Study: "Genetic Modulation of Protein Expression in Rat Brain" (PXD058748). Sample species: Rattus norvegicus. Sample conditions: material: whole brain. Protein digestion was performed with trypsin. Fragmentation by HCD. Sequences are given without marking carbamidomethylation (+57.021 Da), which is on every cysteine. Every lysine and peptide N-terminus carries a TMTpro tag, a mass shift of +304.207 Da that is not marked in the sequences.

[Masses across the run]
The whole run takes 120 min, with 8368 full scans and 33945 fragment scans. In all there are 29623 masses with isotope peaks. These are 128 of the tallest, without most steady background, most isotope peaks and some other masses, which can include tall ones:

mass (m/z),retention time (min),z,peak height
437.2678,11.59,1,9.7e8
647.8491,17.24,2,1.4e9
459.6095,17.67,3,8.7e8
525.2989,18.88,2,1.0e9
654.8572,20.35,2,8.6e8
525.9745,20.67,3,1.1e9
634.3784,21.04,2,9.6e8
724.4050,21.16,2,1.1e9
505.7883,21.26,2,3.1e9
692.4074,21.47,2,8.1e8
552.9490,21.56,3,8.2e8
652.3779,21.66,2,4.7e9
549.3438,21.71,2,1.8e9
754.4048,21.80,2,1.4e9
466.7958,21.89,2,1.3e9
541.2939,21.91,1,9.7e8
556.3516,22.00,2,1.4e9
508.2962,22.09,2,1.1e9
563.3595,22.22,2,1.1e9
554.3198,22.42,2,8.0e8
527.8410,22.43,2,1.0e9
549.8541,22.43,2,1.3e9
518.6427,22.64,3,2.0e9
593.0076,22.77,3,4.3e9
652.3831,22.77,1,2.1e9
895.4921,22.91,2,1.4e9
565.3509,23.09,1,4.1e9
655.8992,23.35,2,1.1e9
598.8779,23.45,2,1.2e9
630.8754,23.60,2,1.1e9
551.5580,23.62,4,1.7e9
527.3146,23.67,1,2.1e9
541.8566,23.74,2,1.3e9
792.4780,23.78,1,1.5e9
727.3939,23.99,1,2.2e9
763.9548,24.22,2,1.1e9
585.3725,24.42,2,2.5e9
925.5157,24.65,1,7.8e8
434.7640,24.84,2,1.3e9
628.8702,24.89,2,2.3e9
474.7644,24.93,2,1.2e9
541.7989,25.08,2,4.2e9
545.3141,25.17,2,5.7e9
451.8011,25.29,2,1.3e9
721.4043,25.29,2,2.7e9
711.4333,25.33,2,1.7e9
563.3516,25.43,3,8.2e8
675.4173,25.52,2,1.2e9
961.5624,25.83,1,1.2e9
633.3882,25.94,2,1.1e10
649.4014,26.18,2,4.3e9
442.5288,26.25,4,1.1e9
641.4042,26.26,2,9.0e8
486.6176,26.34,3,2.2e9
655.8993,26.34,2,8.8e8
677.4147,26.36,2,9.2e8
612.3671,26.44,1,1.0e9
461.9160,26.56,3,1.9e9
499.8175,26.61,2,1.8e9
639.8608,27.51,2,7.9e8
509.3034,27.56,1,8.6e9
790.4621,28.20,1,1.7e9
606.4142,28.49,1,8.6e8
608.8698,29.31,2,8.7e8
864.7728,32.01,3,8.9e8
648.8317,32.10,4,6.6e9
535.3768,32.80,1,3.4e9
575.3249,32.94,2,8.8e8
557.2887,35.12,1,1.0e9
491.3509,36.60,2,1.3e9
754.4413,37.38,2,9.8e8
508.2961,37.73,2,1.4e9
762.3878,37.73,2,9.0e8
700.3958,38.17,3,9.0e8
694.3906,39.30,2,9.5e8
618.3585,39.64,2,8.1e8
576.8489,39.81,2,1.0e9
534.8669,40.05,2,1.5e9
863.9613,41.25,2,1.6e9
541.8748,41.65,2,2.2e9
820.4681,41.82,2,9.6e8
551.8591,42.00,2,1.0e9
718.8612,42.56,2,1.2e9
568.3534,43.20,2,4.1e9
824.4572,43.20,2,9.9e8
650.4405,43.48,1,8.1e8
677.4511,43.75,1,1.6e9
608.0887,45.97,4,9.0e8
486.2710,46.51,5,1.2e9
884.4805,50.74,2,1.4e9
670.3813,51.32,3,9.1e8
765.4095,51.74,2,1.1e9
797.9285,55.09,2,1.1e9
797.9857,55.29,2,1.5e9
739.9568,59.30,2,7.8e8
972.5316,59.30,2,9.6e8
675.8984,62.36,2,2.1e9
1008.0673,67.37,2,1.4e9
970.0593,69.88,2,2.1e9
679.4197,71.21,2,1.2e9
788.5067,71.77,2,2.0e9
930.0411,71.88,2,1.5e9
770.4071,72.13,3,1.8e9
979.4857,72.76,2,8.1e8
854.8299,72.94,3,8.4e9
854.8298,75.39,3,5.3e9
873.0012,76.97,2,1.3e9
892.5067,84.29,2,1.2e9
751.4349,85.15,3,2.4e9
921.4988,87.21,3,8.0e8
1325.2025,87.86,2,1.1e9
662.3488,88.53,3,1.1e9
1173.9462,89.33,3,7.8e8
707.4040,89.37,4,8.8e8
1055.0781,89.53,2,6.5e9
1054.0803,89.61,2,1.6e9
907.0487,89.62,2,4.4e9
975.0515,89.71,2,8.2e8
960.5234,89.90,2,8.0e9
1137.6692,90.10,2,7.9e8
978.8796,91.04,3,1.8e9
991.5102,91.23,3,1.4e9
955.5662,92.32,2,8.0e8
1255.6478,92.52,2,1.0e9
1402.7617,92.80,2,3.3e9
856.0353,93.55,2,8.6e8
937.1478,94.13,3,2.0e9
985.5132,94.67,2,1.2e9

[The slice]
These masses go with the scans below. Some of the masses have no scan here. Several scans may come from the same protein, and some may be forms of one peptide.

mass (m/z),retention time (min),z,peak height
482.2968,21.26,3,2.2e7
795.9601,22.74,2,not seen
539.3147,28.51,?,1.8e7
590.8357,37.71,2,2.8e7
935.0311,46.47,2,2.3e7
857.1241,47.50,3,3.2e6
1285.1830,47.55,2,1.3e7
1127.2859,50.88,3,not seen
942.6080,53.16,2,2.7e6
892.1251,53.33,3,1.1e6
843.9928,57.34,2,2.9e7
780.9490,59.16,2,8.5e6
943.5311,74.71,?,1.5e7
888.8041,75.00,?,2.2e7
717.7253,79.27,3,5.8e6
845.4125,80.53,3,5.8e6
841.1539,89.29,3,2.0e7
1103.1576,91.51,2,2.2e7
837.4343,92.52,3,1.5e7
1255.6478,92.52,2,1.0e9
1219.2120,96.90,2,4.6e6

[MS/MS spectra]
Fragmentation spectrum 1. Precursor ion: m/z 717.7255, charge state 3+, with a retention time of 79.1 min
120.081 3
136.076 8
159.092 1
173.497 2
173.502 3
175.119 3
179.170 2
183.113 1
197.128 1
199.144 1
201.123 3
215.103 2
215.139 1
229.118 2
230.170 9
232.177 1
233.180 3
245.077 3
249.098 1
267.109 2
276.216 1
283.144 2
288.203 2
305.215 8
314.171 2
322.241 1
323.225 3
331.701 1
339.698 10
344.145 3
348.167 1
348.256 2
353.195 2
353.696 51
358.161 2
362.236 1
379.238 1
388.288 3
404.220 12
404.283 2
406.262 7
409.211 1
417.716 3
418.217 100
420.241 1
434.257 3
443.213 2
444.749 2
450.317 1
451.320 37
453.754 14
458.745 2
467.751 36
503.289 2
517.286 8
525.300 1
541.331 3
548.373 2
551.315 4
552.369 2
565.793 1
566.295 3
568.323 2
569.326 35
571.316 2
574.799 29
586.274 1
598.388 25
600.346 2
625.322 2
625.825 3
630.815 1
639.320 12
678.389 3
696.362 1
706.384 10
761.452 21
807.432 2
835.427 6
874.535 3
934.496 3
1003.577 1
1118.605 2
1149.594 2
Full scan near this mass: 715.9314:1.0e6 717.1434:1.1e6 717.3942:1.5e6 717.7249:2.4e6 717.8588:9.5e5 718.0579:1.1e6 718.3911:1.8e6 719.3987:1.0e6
Candidate: TYHEVVDEIYFK (near certain, 99%)
Source protein: Pre-mRNA-splicing factor 38B (Prpf38b, Q6AXY7)
What each peak is: b4++ 418.22; b3++ 353.70; y1 451.32; b5++ 467.75; b2 569.33; b7++ 574.80; y2 598.39; y3 761.45; b8++ 639.32; b3 706.38; intact tag 305.22; imm Y 136.08; b6++ 517.29; b1 406.26; b4 835.43; b2-H2O 551.32; b5 934.50; y4 874.54; imm F 120.08; a2 541.33; int. EV-CO 201.12; a3 678.39; int. DE 245.08; int. VDE 344.15; int. VD 215.10; int. HE 267.11; y6 1118.61; int. VVD 314.17; int. EVVD 443.21; a4 807.43; int. DEI 358.16; int. EV 229.12; b5-H2O++ 458.75; b7-H2O++ 565.79; int. HE-H2O 249.10; y5 1003.58; int. VV 199.14; b4-H2O++ 409.21

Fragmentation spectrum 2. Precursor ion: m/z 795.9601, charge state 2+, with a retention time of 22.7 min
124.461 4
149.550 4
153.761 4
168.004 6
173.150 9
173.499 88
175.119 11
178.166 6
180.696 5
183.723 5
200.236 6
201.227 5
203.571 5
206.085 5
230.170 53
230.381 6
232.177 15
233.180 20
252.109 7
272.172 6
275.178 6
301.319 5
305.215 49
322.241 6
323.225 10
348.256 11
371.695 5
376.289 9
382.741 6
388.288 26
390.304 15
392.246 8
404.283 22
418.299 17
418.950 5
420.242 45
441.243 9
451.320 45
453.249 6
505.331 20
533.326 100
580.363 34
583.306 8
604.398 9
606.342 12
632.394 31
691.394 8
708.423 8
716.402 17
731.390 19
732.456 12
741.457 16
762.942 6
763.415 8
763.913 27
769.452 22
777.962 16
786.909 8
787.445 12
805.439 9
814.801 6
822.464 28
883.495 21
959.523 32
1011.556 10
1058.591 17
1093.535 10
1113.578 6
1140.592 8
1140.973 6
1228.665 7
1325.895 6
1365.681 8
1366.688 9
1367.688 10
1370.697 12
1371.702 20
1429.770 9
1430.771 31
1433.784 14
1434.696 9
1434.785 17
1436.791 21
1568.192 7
Candidate: LDVHNQEK (near certain, 99%)
Source protein: Farnesyl pyrophosphate synthase (Fdps, P05369)
What each peak is: b2 533.33; intact tag 305.22; y1 451.32; y2 580.36; y5 959.52; b3 632.39; y4 822.46; b4 769.45; b5 883.50; a2 505.33; y6 1058.59; b1 418.30; a4 741.46; a1 390.30; precursor-NH3++ 787.45; b6 1011.56; y4-NH3 805.44; a3 604.40; b7 1140.59; y3 708.42; y3-NH3 691.39

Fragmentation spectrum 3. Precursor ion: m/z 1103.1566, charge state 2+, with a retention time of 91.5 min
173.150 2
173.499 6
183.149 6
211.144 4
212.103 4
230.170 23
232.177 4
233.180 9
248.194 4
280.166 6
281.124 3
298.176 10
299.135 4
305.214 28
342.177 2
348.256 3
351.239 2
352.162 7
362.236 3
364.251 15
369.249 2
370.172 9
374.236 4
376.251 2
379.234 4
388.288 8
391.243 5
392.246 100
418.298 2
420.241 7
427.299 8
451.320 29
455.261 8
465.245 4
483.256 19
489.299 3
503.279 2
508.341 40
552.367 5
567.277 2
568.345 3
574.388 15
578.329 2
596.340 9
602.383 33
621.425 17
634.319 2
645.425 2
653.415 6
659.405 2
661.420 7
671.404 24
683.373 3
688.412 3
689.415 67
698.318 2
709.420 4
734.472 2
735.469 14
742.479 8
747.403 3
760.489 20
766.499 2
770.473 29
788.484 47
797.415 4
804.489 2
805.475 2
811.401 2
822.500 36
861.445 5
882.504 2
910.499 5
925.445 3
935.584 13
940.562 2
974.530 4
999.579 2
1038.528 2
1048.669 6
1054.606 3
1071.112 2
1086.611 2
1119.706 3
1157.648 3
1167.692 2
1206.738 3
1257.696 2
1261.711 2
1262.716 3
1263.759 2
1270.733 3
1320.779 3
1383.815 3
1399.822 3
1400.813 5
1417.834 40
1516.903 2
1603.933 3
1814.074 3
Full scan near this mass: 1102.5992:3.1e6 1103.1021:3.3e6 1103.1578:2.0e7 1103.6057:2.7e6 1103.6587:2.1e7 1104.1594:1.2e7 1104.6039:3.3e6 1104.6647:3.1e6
Candidate: SPISVPGGSALISNLGK (near certain, 99%)
Source protein: Host cell factor 1 (Hcfc1, D3ZN95)
What each peak is: b1 392.25; b4 689.42; b5 788.48; y2 508.34; y12 1417.83; y5 822.50; b3 602.38; y1 451.32; b5-H2O 770.47; intact tag 305.21; b4-H2O 671.40; a5 760.49; int. PGGSAL 483.26; y3 621.43; a1 364.25; a3 574.39; y4 735.47; y6 935.58; int. PIS 298.18; int. PGGSA 370.17; a4 661.42; y7 1048.67; int. PIS-H2O 280.17; int. PI-CO 183.15; y12-NH3 1400.81; y12++ 709.42; int. PI 211.14; int. PGGS 299.14; int. PGG 212.10; b11 1270.73; y11 1320.78; y14 1603.93; y9 1206.74; y12-H2O 1399.82; y8 1119.71; y16 1814.07; b10 1157.65; b2 489.30; b12 1383.82; y10 1263.76; y13 1516.90; b8 999.58; b9 1086.61; y5-H2O 804.49; y5-NH3 805.48
Probable co-eluting peptide: DM(+15.99)MLNIINSSITTK/2 at m/z 1103.11, with y2 552.37; b2 567.28; y3 653.42; b3 698.32; y4 766.50; b4 811.40; b5 925.45; y6 940.56; b6 1038.53; y7 1054.61; y8 1167.69

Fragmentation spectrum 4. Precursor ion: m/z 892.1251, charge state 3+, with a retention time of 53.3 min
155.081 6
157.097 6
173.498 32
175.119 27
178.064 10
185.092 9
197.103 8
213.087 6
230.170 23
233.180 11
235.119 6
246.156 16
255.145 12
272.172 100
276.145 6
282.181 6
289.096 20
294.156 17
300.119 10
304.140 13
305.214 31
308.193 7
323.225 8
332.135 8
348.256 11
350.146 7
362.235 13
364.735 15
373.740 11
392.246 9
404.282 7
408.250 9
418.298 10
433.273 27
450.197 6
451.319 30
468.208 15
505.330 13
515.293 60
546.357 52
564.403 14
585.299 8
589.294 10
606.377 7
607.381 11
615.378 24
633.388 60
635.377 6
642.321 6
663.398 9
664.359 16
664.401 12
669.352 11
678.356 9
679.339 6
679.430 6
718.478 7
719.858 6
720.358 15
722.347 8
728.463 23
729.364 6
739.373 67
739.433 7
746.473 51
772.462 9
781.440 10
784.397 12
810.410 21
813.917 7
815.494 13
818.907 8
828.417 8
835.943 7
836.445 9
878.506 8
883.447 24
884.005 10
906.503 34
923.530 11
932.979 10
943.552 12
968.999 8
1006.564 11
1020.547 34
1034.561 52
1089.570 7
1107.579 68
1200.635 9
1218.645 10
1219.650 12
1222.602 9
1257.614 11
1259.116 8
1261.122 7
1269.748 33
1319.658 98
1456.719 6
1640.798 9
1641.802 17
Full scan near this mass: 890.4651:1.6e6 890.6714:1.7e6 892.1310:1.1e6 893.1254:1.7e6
Candidate: GALSLCQPSHPDSPLAPGPSEPR (near certain, 99%)
Source protein: Myosin phosphatase Rho interacting protein (Mprip, A0A0G2JUR5)
What each peak is: y2 272.17; y13 1319.66; y11 1107.58; y7 739.37; b4 633.39; b3 546.36; b7 1034.56; b5 746.47; b6 906.50; y10 1020.55; intact tag 305.21; b2 433.27; y1 175.12; b4-H2O 615.38; b5-H2O 728.46; y8 810.41; int. CQ 289.10; y16 13C 1641.80; int. PGPSE 468.21; b1 362.24; b12++ 784.40; b9 13C 1219.65; y2-NH3 255.15; b10-H2O++ 669.35; a7 1006.56; b9 1218.65; b15++ 932.98; int. PDS 300.12; y16 1640.80; int. PS 185.09; b9-H2O 1200.64; b10++ 678.36; y12 1222.60; a6 878.51; y7-NH3 722.35; b13-H2O++ 818.91; y5 585.30; y11-H2O 1089.57; a5 718.48; int. HPD 350.15; int. PD 213.09; y14-H2O++ 719.86; int. PS-CO 157.10; y6 642.32; y14 1456.72; int. PLA 282.18; int. PG 155.08; int. HP 235.12

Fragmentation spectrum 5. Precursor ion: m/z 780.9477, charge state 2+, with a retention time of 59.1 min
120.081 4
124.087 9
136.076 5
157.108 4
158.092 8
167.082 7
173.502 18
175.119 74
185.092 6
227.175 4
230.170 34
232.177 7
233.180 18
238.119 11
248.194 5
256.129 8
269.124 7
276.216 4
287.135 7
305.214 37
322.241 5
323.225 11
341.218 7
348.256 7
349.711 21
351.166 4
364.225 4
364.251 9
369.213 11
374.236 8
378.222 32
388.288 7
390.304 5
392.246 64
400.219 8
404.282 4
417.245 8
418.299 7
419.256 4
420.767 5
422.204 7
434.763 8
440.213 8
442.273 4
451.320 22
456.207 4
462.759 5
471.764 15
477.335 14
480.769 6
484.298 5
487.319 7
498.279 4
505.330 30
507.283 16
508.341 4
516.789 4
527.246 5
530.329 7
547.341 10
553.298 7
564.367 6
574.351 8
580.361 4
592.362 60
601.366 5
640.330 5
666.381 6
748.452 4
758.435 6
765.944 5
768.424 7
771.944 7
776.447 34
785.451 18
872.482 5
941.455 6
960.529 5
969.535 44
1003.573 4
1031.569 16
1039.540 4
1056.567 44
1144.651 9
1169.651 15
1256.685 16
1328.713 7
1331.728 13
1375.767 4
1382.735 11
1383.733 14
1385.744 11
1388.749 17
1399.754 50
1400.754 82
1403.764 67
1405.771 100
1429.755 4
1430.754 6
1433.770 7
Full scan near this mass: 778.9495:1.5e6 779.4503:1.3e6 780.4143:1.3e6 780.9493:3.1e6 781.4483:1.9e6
Candidate: SISPSPSAILER (near certain, 99%)
Source protein: Enhancer trap locus 4 (Etl4, A0A8I6GEH8)
What each peak is: y1 175.12; b1 392.25; b3 592.36; y10 1056.57; y9 969.54; intact tag 305.21; b5 776.45; b2 505.33; y7 785.45; b8 1031.57; y11 1169.65; a2 477.34; int. PSAI 369.21; int. PSA-H2O 238.12; a1 364.25; b9 1144.65; y3-NH3 400.22; int. PSA 256.13; b3-H2O 574.35; y3 417.25; int. PSPSA 440.21; y1-NH3 158.09; int. PSPSAI 553.30; y7-NH3 768.42; y2-NH3 287.14; precursor-H2O++ 771.94; y4 530.33; b2-H2O 487.32; a3 564.37; b5-H2O 758.44; b7 960.53; y8 872.48; y5 601.37; y10-NH3 1039.54; a8 1003.57; y1-H2O 157.11; a5 748.45

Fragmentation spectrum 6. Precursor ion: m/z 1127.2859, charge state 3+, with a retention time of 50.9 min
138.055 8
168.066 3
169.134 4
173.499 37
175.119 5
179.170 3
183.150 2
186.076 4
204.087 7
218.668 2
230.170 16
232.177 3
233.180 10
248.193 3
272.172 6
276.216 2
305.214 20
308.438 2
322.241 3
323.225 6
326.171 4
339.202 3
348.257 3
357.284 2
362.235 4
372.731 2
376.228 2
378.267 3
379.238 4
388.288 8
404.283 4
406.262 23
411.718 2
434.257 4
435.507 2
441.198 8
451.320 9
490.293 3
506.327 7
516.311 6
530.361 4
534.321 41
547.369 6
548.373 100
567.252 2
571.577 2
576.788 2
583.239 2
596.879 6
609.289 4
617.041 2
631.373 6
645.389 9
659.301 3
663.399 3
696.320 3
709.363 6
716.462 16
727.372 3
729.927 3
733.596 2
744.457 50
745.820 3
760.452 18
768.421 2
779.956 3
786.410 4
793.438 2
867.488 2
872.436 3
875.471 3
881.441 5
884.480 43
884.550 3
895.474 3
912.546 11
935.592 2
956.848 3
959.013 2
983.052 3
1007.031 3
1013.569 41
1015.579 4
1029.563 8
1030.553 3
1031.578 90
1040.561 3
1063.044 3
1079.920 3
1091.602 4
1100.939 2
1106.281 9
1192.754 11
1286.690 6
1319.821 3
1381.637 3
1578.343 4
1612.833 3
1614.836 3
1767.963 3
Candidate: TQPIPAPVEDSVSNTM(+15.99)EAKPDPK (very likely, 90%)
Source protein: Cytoskeleton-associated protein 5 (Ckap5, A0A8I6ALB1)
What each peak is: y2 548.37; b4 744.46; b2 534.32; b1 406.26; intact tag 305.21; y4 760.45; a4 716.46; y5 1192.75; b6 912.55; y1 451.32; y3-H2O 645.39; int. PVED 441.20; a2 506.33; b3 631.37; b2-H2O 516.31; y5++ 596.88; int. PAPVED 609.29; int. PVE 326.17; y2-H2O 530.36; y3 663.40; a1 378.27; a6 884.55; int. QPI 339.20

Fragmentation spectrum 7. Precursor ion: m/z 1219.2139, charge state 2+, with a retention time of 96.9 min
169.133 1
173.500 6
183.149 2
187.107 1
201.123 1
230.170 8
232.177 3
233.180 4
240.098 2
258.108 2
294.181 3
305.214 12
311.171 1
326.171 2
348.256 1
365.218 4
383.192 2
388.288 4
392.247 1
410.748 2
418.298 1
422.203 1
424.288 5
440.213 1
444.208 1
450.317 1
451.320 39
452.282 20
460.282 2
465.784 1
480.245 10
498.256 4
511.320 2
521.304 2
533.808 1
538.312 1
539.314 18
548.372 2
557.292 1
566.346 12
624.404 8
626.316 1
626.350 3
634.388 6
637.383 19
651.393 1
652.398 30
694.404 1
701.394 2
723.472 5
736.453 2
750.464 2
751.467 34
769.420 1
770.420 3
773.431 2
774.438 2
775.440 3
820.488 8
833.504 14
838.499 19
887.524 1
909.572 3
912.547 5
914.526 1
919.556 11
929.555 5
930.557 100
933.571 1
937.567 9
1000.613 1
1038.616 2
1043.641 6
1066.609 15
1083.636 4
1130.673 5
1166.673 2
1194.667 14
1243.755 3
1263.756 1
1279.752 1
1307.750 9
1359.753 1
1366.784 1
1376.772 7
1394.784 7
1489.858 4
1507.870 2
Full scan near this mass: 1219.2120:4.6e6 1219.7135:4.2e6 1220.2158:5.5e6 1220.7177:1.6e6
Candidate: FSLVSVEQLSLPPVADK (near certain, 99%)
Source protein: Vacuolar protein sorting 13 homolog C (Vps13c, A0A8I5ZMR7)
What each peak is: y6 930.56; y1 451.32; b4 751.47; b3 652.40; b1 452.28; b5 838.50; y3 637.38; b2 539.31; b7 1066.61; b8 1194.67; y5 833.50; y2 566.35; intact tag 305.21; b6-H2O 919.56; int. PPVAD 480.25; b6 937.57; b9 1307.75; a3 624.40; b5-H2O 820.49; b10-H2O 1376.77; b10 1394.78; y7 1043.64; b3-H2O 634.39; a1 424.29; a4 723.47; y8 1130.67; y6-H2O 912.55; int. PPVA 365.22; b11-H2O 1489.86; int. PPV 294.18; a6 909.57; y9 1243.76; int. EQ 258.11; b2-H2O 521.30; int. EQ-H2O 240.10; a8 1166.67; int. PVAD 383.19; a2 511.32; y4 736.45; a7 1038.62; b11 1507.87; a9 1279.75; int. SL 201.12; a10 1366.78; int. SVEQ 444.21; int. VS 187.11

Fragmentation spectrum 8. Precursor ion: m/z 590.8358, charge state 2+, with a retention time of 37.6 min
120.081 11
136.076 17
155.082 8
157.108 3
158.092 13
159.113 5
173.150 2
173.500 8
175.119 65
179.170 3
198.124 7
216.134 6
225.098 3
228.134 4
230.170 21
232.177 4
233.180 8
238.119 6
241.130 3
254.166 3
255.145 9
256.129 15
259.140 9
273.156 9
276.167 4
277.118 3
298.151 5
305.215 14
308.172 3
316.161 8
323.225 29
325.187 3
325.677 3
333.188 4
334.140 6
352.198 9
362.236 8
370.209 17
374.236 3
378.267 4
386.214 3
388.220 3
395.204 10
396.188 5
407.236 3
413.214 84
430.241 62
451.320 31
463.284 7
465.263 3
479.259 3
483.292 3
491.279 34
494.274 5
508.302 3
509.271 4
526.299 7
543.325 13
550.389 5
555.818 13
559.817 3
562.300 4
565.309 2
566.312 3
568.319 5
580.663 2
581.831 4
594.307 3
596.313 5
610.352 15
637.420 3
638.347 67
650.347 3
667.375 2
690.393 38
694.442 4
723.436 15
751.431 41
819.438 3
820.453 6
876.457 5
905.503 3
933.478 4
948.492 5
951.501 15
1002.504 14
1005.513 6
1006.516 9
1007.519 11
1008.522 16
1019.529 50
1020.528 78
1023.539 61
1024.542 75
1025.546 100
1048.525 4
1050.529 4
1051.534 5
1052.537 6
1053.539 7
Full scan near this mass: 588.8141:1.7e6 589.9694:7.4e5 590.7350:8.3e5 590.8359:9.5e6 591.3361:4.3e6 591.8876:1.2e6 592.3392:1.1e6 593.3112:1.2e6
Candidate: GEFLPGTR (near certain, 99%)
Source protein: NOVA alternative splicing regulator 2 (Nova2, F1M4H5)
What each peak is: y4-NH3 413.21; b3 638.35; y1 175.12; y4 430.24; b4 751.43; y6 690.39; b2 491.28; a4 723.44; a3 610.35; int. PGT 256.13; intact tag 305.22; y5 543.33; y1-NH3 158.09; imm F 120.08; y2-NH3 259.14; y3-NH3 316.16; b1 362.24; a2 463.28; y5-NH3 526.30; int. PGT-H2O 238.12; precursor-H2O++ 581.83; y2 276.17; y3 333.19; y1-H2O 157.11; y7 819.44; b6 905.50

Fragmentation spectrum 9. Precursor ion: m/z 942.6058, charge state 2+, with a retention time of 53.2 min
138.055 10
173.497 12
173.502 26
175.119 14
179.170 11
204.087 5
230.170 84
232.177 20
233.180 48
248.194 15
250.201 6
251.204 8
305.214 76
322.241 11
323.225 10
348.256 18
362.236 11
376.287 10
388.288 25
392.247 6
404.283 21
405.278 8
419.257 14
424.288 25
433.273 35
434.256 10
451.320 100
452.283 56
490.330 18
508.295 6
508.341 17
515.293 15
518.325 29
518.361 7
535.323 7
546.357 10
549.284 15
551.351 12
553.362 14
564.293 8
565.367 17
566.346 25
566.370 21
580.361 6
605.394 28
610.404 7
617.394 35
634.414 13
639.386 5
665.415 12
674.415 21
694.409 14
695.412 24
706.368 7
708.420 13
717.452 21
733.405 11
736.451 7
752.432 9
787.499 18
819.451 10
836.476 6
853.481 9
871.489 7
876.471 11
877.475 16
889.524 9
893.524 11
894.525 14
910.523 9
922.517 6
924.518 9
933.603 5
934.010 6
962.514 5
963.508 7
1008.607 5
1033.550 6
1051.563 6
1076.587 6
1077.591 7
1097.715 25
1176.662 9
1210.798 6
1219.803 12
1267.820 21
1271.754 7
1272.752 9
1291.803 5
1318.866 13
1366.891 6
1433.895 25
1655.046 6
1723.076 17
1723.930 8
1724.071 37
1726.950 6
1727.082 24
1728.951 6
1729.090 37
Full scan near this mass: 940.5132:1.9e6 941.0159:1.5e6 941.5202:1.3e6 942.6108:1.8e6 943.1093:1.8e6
Candidate: GGVVGIKVDK (near certain, 99%)
Source protein: Fructose-bisphosphate aldolase A (Aldoa, P05065)
What each peak is: y1 451.32; intact tag 305.21; b4 617.39; b3 518.33; y4 1097.72; y2 566.35; b9 1433.90; b9++ 717.45; y6 1267.82; b5 674.42; b6 787.50; a3 490.33; b2 419.26; b8 1318.87; y6++ 634.41; b7 1219.80; y3 665.42; b1 362.24; b7++ 610.40; y7 1366.89; y5 1210.80; precursor-H2O++ 933.60

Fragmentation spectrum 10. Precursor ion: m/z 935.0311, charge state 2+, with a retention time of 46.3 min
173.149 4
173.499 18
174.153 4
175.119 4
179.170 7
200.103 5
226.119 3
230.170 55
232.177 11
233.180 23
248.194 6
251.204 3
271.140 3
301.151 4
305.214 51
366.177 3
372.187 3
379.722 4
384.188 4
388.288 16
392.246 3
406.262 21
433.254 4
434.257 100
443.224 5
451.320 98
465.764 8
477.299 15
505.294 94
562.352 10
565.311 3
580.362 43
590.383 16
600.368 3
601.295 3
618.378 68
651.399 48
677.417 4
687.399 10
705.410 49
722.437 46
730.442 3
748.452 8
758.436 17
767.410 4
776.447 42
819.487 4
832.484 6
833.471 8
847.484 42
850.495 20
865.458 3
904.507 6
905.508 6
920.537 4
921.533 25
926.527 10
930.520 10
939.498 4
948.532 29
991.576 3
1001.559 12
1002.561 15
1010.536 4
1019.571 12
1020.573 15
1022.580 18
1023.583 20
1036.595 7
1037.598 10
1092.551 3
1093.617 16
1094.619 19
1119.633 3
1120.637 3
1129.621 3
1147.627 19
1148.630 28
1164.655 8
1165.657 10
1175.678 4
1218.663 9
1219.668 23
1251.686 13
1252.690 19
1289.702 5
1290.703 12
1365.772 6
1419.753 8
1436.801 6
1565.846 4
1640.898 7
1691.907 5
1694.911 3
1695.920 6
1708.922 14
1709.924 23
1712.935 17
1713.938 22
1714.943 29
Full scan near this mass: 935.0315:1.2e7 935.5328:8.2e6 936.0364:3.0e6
Candidate: EALSAATAQAAEK (near certain, 99%)
Source protein: Vacuolar protein sorting 13 homolog C (Vps13c, A0A8I5ZMR7)
What each peak is: b1 434.26; y1 451.32; b2 505.29; b3 618.38; intact tag 305.21; b4 705.41; y3 651.40; y4 722.44; y2 580.36; b5 776.45; b6 847.48; b7 948.53; y6 921.53; a1 406.26; y5 850.50; y7 13C 1023.58; y10 13C 1252.69; b9 1147.63; y8 13C 1094.62; y7 1022.58; b5-H2O 758.44; a3 590.38; y8 1093.62; a2 477.30; b8 13C 1020.57; y10 1251.69; b8 1019.57; b8-H2O 1001.56; y9 13C 1165.66; b4-H2O 687.40; y2-H2O 562.35; b7-H2O 930.52; precursor-NH3++ 926.53; b10 1218.66; y9 1164.66; y5-NH3 833.47; a5 748.45; y5-H2O 832.48; y6-NH3 13C 905.51; y6-NH3 904.51; b11 1289.70; int. AQ 200.10; a4 677.42; a6 819.49; int. TAQ 301.15; a7 920.54; a9 13C 1120.64; int. AQA 271.14; a9 1119.63; b9-H2O 1129.62; b3-H2O 600.37; a8 991.58; int. ATAQ 372.19

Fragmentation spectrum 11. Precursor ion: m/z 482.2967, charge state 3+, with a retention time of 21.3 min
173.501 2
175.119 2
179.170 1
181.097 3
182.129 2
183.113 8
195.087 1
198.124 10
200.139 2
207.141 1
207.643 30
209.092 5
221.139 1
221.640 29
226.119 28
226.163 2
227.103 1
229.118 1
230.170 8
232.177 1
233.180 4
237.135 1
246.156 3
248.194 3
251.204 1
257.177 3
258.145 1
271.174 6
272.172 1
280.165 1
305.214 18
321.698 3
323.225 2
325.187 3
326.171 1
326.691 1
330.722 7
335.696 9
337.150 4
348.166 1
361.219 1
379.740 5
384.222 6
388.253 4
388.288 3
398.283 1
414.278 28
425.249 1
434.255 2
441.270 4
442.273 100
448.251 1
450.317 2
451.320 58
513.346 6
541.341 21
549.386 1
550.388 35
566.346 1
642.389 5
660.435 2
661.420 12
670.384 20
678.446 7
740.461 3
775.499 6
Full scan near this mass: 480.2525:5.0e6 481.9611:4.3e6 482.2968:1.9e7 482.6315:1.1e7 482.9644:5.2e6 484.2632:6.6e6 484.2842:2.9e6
Candidate: HVEPQVK (near certain, 99%)
Source protein: Mitochondrial import inner membrane translocase subunit TIM14 (Dnajc19, A0A8I6A7G6)
What each peak is: b1 442.27; y1 451.32; y2 550.39; b1++ 221.64; a1 414.28; int. PQ 226.12; b2 541.34; b3 670.38; intact tag 305.21; y3-NH3 661.42; int. PQ-CO 198.12; b3++ 335.70; y3 678.45; y4 775.50; a2 513.35; b2++ 271.17; b4++ 384.22; a3 642.39; int. EP-H2O 209.09; y4-NH3++ 379.74; y4++ 388.25; int. PQV 325.19; y1++ 226.16; y3-H2O 660.44; b3-H2O++ 326.69; int. EP 227.10; b5++ 448.25; int. VE 229.12; int. VEP 326.17

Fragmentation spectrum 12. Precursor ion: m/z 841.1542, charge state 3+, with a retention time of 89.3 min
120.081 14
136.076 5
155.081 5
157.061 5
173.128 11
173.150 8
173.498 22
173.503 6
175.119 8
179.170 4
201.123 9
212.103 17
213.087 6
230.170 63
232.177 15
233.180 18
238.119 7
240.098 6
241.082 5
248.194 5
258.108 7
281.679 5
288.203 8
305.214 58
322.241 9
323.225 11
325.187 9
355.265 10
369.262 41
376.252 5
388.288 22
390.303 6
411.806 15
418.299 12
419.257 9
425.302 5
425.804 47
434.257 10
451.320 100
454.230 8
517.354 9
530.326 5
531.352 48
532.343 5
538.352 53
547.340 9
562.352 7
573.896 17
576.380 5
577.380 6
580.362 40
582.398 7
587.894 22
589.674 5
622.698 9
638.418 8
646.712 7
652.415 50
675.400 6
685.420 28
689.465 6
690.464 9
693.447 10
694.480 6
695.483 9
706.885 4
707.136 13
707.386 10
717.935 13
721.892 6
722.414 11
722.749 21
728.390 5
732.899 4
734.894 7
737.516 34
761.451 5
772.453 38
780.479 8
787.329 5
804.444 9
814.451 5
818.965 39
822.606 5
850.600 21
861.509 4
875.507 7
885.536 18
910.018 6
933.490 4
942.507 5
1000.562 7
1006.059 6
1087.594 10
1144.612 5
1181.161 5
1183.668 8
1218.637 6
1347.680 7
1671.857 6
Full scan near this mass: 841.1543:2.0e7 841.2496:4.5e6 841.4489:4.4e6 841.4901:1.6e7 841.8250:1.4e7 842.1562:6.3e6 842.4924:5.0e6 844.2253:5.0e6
Candidate: KIPNIEMSDLSFSK (near certain, 99%)
Source protein: Beta-2-microglobulin (B2m, P07151)
What each peak is: y1 451.32; intact tag 305.21; y2 538.35; b6++ 652.42; b4++ 531.35; b2++ 425.80; b1++ 369.26; b9++ 818.97; y4 772.45; b1 737.52; y3 685.42; b5++ 587.89; b2 850.60; y5 885.54; int. PN 212.10; imm F 120.08; b7++ 717.94; int. LS-CO 173.13; y7 1087.59; int. IPN 325.19; int. LS 201.12; int. PNIE 454.23; y9 1347.68; y6 1000.56; b10++ 875.51; y12 1671.86; y8 1218.64; b11-H2O++ 910.02; b8++ 761.45; a2 822.61

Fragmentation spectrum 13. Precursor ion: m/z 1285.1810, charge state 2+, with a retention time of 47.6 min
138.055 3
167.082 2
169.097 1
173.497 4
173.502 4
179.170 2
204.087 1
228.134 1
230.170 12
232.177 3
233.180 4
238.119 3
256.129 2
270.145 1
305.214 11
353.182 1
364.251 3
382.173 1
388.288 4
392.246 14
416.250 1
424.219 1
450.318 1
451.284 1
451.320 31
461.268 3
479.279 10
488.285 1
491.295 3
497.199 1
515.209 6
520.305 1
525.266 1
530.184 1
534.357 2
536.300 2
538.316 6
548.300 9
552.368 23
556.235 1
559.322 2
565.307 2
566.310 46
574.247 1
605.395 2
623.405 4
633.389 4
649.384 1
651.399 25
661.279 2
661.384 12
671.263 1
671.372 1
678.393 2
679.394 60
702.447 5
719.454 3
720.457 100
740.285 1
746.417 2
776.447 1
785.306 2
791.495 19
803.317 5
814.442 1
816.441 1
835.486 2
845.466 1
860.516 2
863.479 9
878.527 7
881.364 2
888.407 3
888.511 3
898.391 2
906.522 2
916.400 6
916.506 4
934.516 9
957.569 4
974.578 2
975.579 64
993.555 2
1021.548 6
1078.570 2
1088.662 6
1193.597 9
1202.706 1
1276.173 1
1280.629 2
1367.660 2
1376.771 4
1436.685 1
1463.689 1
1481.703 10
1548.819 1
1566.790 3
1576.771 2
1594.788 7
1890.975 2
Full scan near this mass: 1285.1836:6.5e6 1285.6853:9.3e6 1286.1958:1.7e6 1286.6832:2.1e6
Candidate: SSSLPSASGDSSNLPSAPATK (near certain, 99%)
Source protein: Enhancer trap locus 4 (Etl4, A0A8I6GEH8)
What each peak is: y4 720.46; y7 975.58; b4 679.39; b3 566.31; y1 451.32; a4 651.40; y2 552.37; y5 791.50; b1 392.25; b4-H2O 661.38; intact tag 305.21; b2 479.28; b13 1481.70; b6 863.48; b3-H2O 548.30; b10 1193.60; b7 934.52; b14 1594.79; y6 878.53; y8 1088.66; a3 538.32; int. PSASGD 515.21; b8 1021.55; y4-H2O 702.45; y7-H2O 957.57; y3 623.41; b7-H2O 916.51; y11 1376.77; a1 364.25; a14 1566.79; int. PSA-H2O 238.12; b2-H2O 461.27; y17 1890.98; int. PSA 256.13; a7 906.52; b11 1280.63; y2-H2O 534.36; a8 993.56; a6 835.49; y6-H2O 860.52; b14-H2O 1576.77; b12 1367.66; b9 1078.57; y3-H2O 605.40; precursor-H2O++ 1276.17; y9 1202.71; a2 451.28; b6-H2O 845.47; int. PSAPAT 525.27; int. PAT 270.15; int. PSAPA 424.22; int. NL 228.13; b5 776.45; int. AP 169.10; int. PSAP 353.18; y13 1548.82; b13-H2O 1463.69

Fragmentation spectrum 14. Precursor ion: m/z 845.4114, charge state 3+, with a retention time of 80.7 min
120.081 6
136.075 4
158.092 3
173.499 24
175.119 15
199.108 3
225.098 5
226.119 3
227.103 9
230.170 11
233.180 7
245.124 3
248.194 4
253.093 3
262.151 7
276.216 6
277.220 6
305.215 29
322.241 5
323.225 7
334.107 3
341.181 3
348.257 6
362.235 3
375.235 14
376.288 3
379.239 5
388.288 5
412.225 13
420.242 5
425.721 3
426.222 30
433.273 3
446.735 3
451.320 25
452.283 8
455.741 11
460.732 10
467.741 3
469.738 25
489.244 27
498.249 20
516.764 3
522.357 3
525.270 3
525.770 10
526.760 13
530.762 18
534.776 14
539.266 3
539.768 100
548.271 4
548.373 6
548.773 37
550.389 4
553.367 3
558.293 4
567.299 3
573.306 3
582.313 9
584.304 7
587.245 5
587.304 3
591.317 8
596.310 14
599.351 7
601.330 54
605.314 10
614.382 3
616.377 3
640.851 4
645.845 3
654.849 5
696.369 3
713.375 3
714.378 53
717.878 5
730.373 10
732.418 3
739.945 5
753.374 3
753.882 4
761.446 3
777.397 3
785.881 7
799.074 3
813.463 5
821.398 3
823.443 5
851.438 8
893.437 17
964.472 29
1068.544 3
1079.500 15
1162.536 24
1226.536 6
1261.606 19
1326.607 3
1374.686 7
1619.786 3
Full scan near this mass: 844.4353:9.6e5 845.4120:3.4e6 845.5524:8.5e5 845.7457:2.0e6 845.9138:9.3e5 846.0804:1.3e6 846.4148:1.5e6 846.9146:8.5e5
Candidate: FFDHSGTLVM(+15.99)DAYEPEISR (near certain, 99%)
Source protein: Signal peptidase complex subunit 2 (Spcs2, D3ZD11)
What each peak is: b7-H2O++ 539.77; y5 601.33; b3 714.38; b7++ 548.77; b4++ 426.22; y8 964.47; intact tag 305.22; b6-H2O++ 489.24; b5++ 469.74; y10-CH4SO 1162.54; b6++ 498.25; y11-CH4SO 1261.61; y7 893.44; y9 1079.50; y1 175.12; y3 375.24; b8-H2O++ 596.31; b8++ 605.31; y6 730.37; b5-H2O++ 460.73; int. EP 227.10; b1 452.28; b4 851.44; b2 599.35; y2 262.15; b11++ 785.88; y12-CH4SO 1374.69; y5-NH3 584.30; imm F 120.08; y10 1226.54; b9++ 654.85; int. HS 225.10; a4 823.44; imm Y 136.08; int. M(+15.99)DA 334.11; y2-NH3 245.12; b12++ 821.40; b9-H2O++ 645.85; int. EP-CO 199.11; b3-H2O 696.37; int. DH 253.09; y15-CH4SO 1619.79; y1-NH3 158.09

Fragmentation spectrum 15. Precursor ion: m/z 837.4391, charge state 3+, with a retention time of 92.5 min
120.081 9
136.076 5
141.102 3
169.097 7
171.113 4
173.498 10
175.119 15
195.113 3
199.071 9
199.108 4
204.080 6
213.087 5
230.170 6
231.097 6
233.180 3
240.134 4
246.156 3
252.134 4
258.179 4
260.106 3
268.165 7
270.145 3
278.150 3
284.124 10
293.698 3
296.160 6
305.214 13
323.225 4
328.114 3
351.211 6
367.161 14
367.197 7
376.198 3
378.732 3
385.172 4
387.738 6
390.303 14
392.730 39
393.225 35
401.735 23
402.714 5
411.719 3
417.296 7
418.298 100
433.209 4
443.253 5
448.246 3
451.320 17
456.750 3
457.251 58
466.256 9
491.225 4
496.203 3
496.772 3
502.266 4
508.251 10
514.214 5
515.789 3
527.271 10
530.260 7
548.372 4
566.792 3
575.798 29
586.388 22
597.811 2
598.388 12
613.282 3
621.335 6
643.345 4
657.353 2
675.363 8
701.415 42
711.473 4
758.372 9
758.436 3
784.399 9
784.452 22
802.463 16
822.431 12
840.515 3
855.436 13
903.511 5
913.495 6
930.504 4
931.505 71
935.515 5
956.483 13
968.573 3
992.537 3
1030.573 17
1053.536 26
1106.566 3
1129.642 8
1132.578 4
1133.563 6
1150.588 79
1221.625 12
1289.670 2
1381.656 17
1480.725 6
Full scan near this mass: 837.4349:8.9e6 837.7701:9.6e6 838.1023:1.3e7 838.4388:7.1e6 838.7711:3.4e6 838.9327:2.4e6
Candidate: LPADTEVVCAPPTAYIDFAR (near certain, 99%)
Source protein: Triosephosphate isomerase (Tpi1, P48500)
What each peak is: b1 418.30; y10 1150.59; b6 931.51; b4 701.42; y3 393.23; y10++ 575.80; y9 1053.54; b3 586.39; b5-H2O 784.45; b7 1030.57; y12 1381.66; b5 802.46; y1 175.12; a1 390.30; y8 956.48; intact tag 305.21; y7 855.44; y11 1221.63; int. PAD 284.12; y9++ 527.27; y4 508.25; imm F 120.08; y6 784.40; b8 1129.64; int. APPT 367.20; int. PPTAY 530.26; int. PA 169.10; y5 621.34; b6-H2O 913.50; int. PPT 296.16; y13 1480.73; int. TE 231.10; y10-NH3 1133.56; int. TE-H2O 213.09; int. PADTE 514.21; a6 903.51; imm Y 136.08; int. PPTAYI 643.35; int. PTA-H2O 252.13; int. PT-CO 171.11; y10-H2O 1132.58; y4-NH3 491.23; int. PT 199.11; int. PADT 385.17; int. PTAY 433.21; y2 246.16; int. VC 260.11; int. PA-CO 141.10; int. PPT-H2O 278.15; int. PP 195.11; int. PTA 270.15; int. PADTEV 613.28; y3-NH3 376.20; y10-H2O++ 566.79; b9 1289.67

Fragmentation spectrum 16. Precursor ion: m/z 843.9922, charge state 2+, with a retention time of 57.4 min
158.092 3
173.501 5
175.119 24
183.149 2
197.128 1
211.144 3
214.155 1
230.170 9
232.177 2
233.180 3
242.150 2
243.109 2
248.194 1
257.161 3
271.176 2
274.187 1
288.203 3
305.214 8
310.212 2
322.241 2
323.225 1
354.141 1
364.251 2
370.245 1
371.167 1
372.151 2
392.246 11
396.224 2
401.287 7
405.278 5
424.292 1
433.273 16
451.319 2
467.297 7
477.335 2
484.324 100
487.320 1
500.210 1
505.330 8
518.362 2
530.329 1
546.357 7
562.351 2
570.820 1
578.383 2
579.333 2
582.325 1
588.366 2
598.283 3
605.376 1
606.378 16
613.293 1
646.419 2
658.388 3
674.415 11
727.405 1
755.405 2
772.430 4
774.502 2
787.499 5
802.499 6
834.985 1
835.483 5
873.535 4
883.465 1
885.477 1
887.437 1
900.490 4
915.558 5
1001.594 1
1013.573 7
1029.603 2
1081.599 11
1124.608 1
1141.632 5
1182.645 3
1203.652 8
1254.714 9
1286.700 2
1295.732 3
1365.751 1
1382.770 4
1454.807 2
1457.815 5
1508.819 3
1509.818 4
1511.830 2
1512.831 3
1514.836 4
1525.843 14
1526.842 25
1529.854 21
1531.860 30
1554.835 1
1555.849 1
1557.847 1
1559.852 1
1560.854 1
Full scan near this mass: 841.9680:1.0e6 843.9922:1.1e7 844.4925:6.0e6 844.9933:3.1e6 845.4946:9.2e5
Candidate: QLQLQNQEILR (near certain, 99%)
Source protein: Enhancer trap locus 4 (Etl4, A0A8I6GEH8)
What each peak is: y1 175.12; b1 433.27; b3 674.42; y10 1254.71; intact tag 305.21; b2 546.36; y8 1013.57; y3 401.29; y9 1141.63; b5 915.56; b4 787.50; a1 405.28; precursor-NH3++ 835.48; y7 900.49; y6 772.43; b9-NH3 1382.77; y1-NH3 158.09; y5 658.39; y2 288.20; b8 1286.70; y2-NH3 271.18; y6-NH3 755.41; int. NQE 372.15; a3 646.42; b6 1029.60; a2 518.36; y4 530.33; int. QNQE 500.21; int. QNQ 371.17; precursor-H2O++ 834.99; y9-NH3 1124.61; int. NQE-H2O 354.14; y7-NH3 883.47

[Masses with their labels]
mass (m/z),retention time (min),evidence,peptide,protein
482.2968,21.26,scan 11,HVEPQVK,Dnajc19
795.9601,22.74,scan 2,LDVHNQEK,Fdps
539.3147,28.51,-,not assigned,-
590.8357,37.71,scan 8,GEFLPGTR,Nova2
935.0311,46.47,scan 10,EALSAATAQAAEK,Vps13c
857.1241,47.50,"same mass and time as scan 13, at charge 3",SSSLPSASGDSSNLPSAPATK,Etl4
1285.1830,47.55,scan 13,SSSLPSASGDSSNLPSAPATK,Etl4
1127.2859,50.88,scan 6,TQPIPAPVEDSVSNTM(+15.99)EAKPDPK,Ckap5
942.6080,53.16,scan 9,GGVVGIKVDK,Aldoa
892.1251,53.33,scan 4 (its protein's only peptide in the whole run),GALSLCQPSHPDSPLAPGPSEPR,Mprip (rests on one peptide)
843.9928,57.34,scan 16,QLQLQNQEILR,Etl4
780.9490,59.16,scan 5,SISPSPSAILER,Etl4
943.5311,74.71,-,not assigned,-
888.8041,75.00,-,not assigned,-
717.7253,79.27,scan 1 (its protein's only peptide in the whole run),TYHEVVDEIYFK,Prpf38b (rests on one peptide)
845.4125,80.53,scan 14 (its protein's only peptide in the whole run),FFDHSGTLVM(+15.99)DAYEPEISR,Spcs2 (rests on one peptide)
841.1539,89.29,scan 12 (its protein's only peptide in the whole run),KIPNIEMSDLSFSK,B2m (rests on one peptide)
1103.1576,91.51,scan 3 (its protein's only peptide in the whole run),SPISVPGGSALISNLGK,Hcfc1 (rests on one peptide)
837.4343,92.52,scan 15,LPADTEVVCAPPTAYIDFAR,Tpi1
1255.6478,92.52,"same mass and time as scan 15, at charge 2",LPADTEVVCAPPTAYIDFAR,Tpi1
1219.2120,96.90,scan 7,FSLVSVEQLSLPPVADK,Vps13c

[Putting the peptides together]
- Scans 5, 13 and 16: 3 peptides of Enhancer trap locus 4 (Etl4, A0A8I6GEH8). These scans cover residues 411-422, 717-727 and 1861-1881 of its 1992 residues.
- Scans 7 and 10: 2 peptides of Vacuolar protein sorting 13 homolog C (Vps13c, A0A8I5ZMR7). These scans cover residues 1187-1199 and 1764-1780 of its 3718 residues.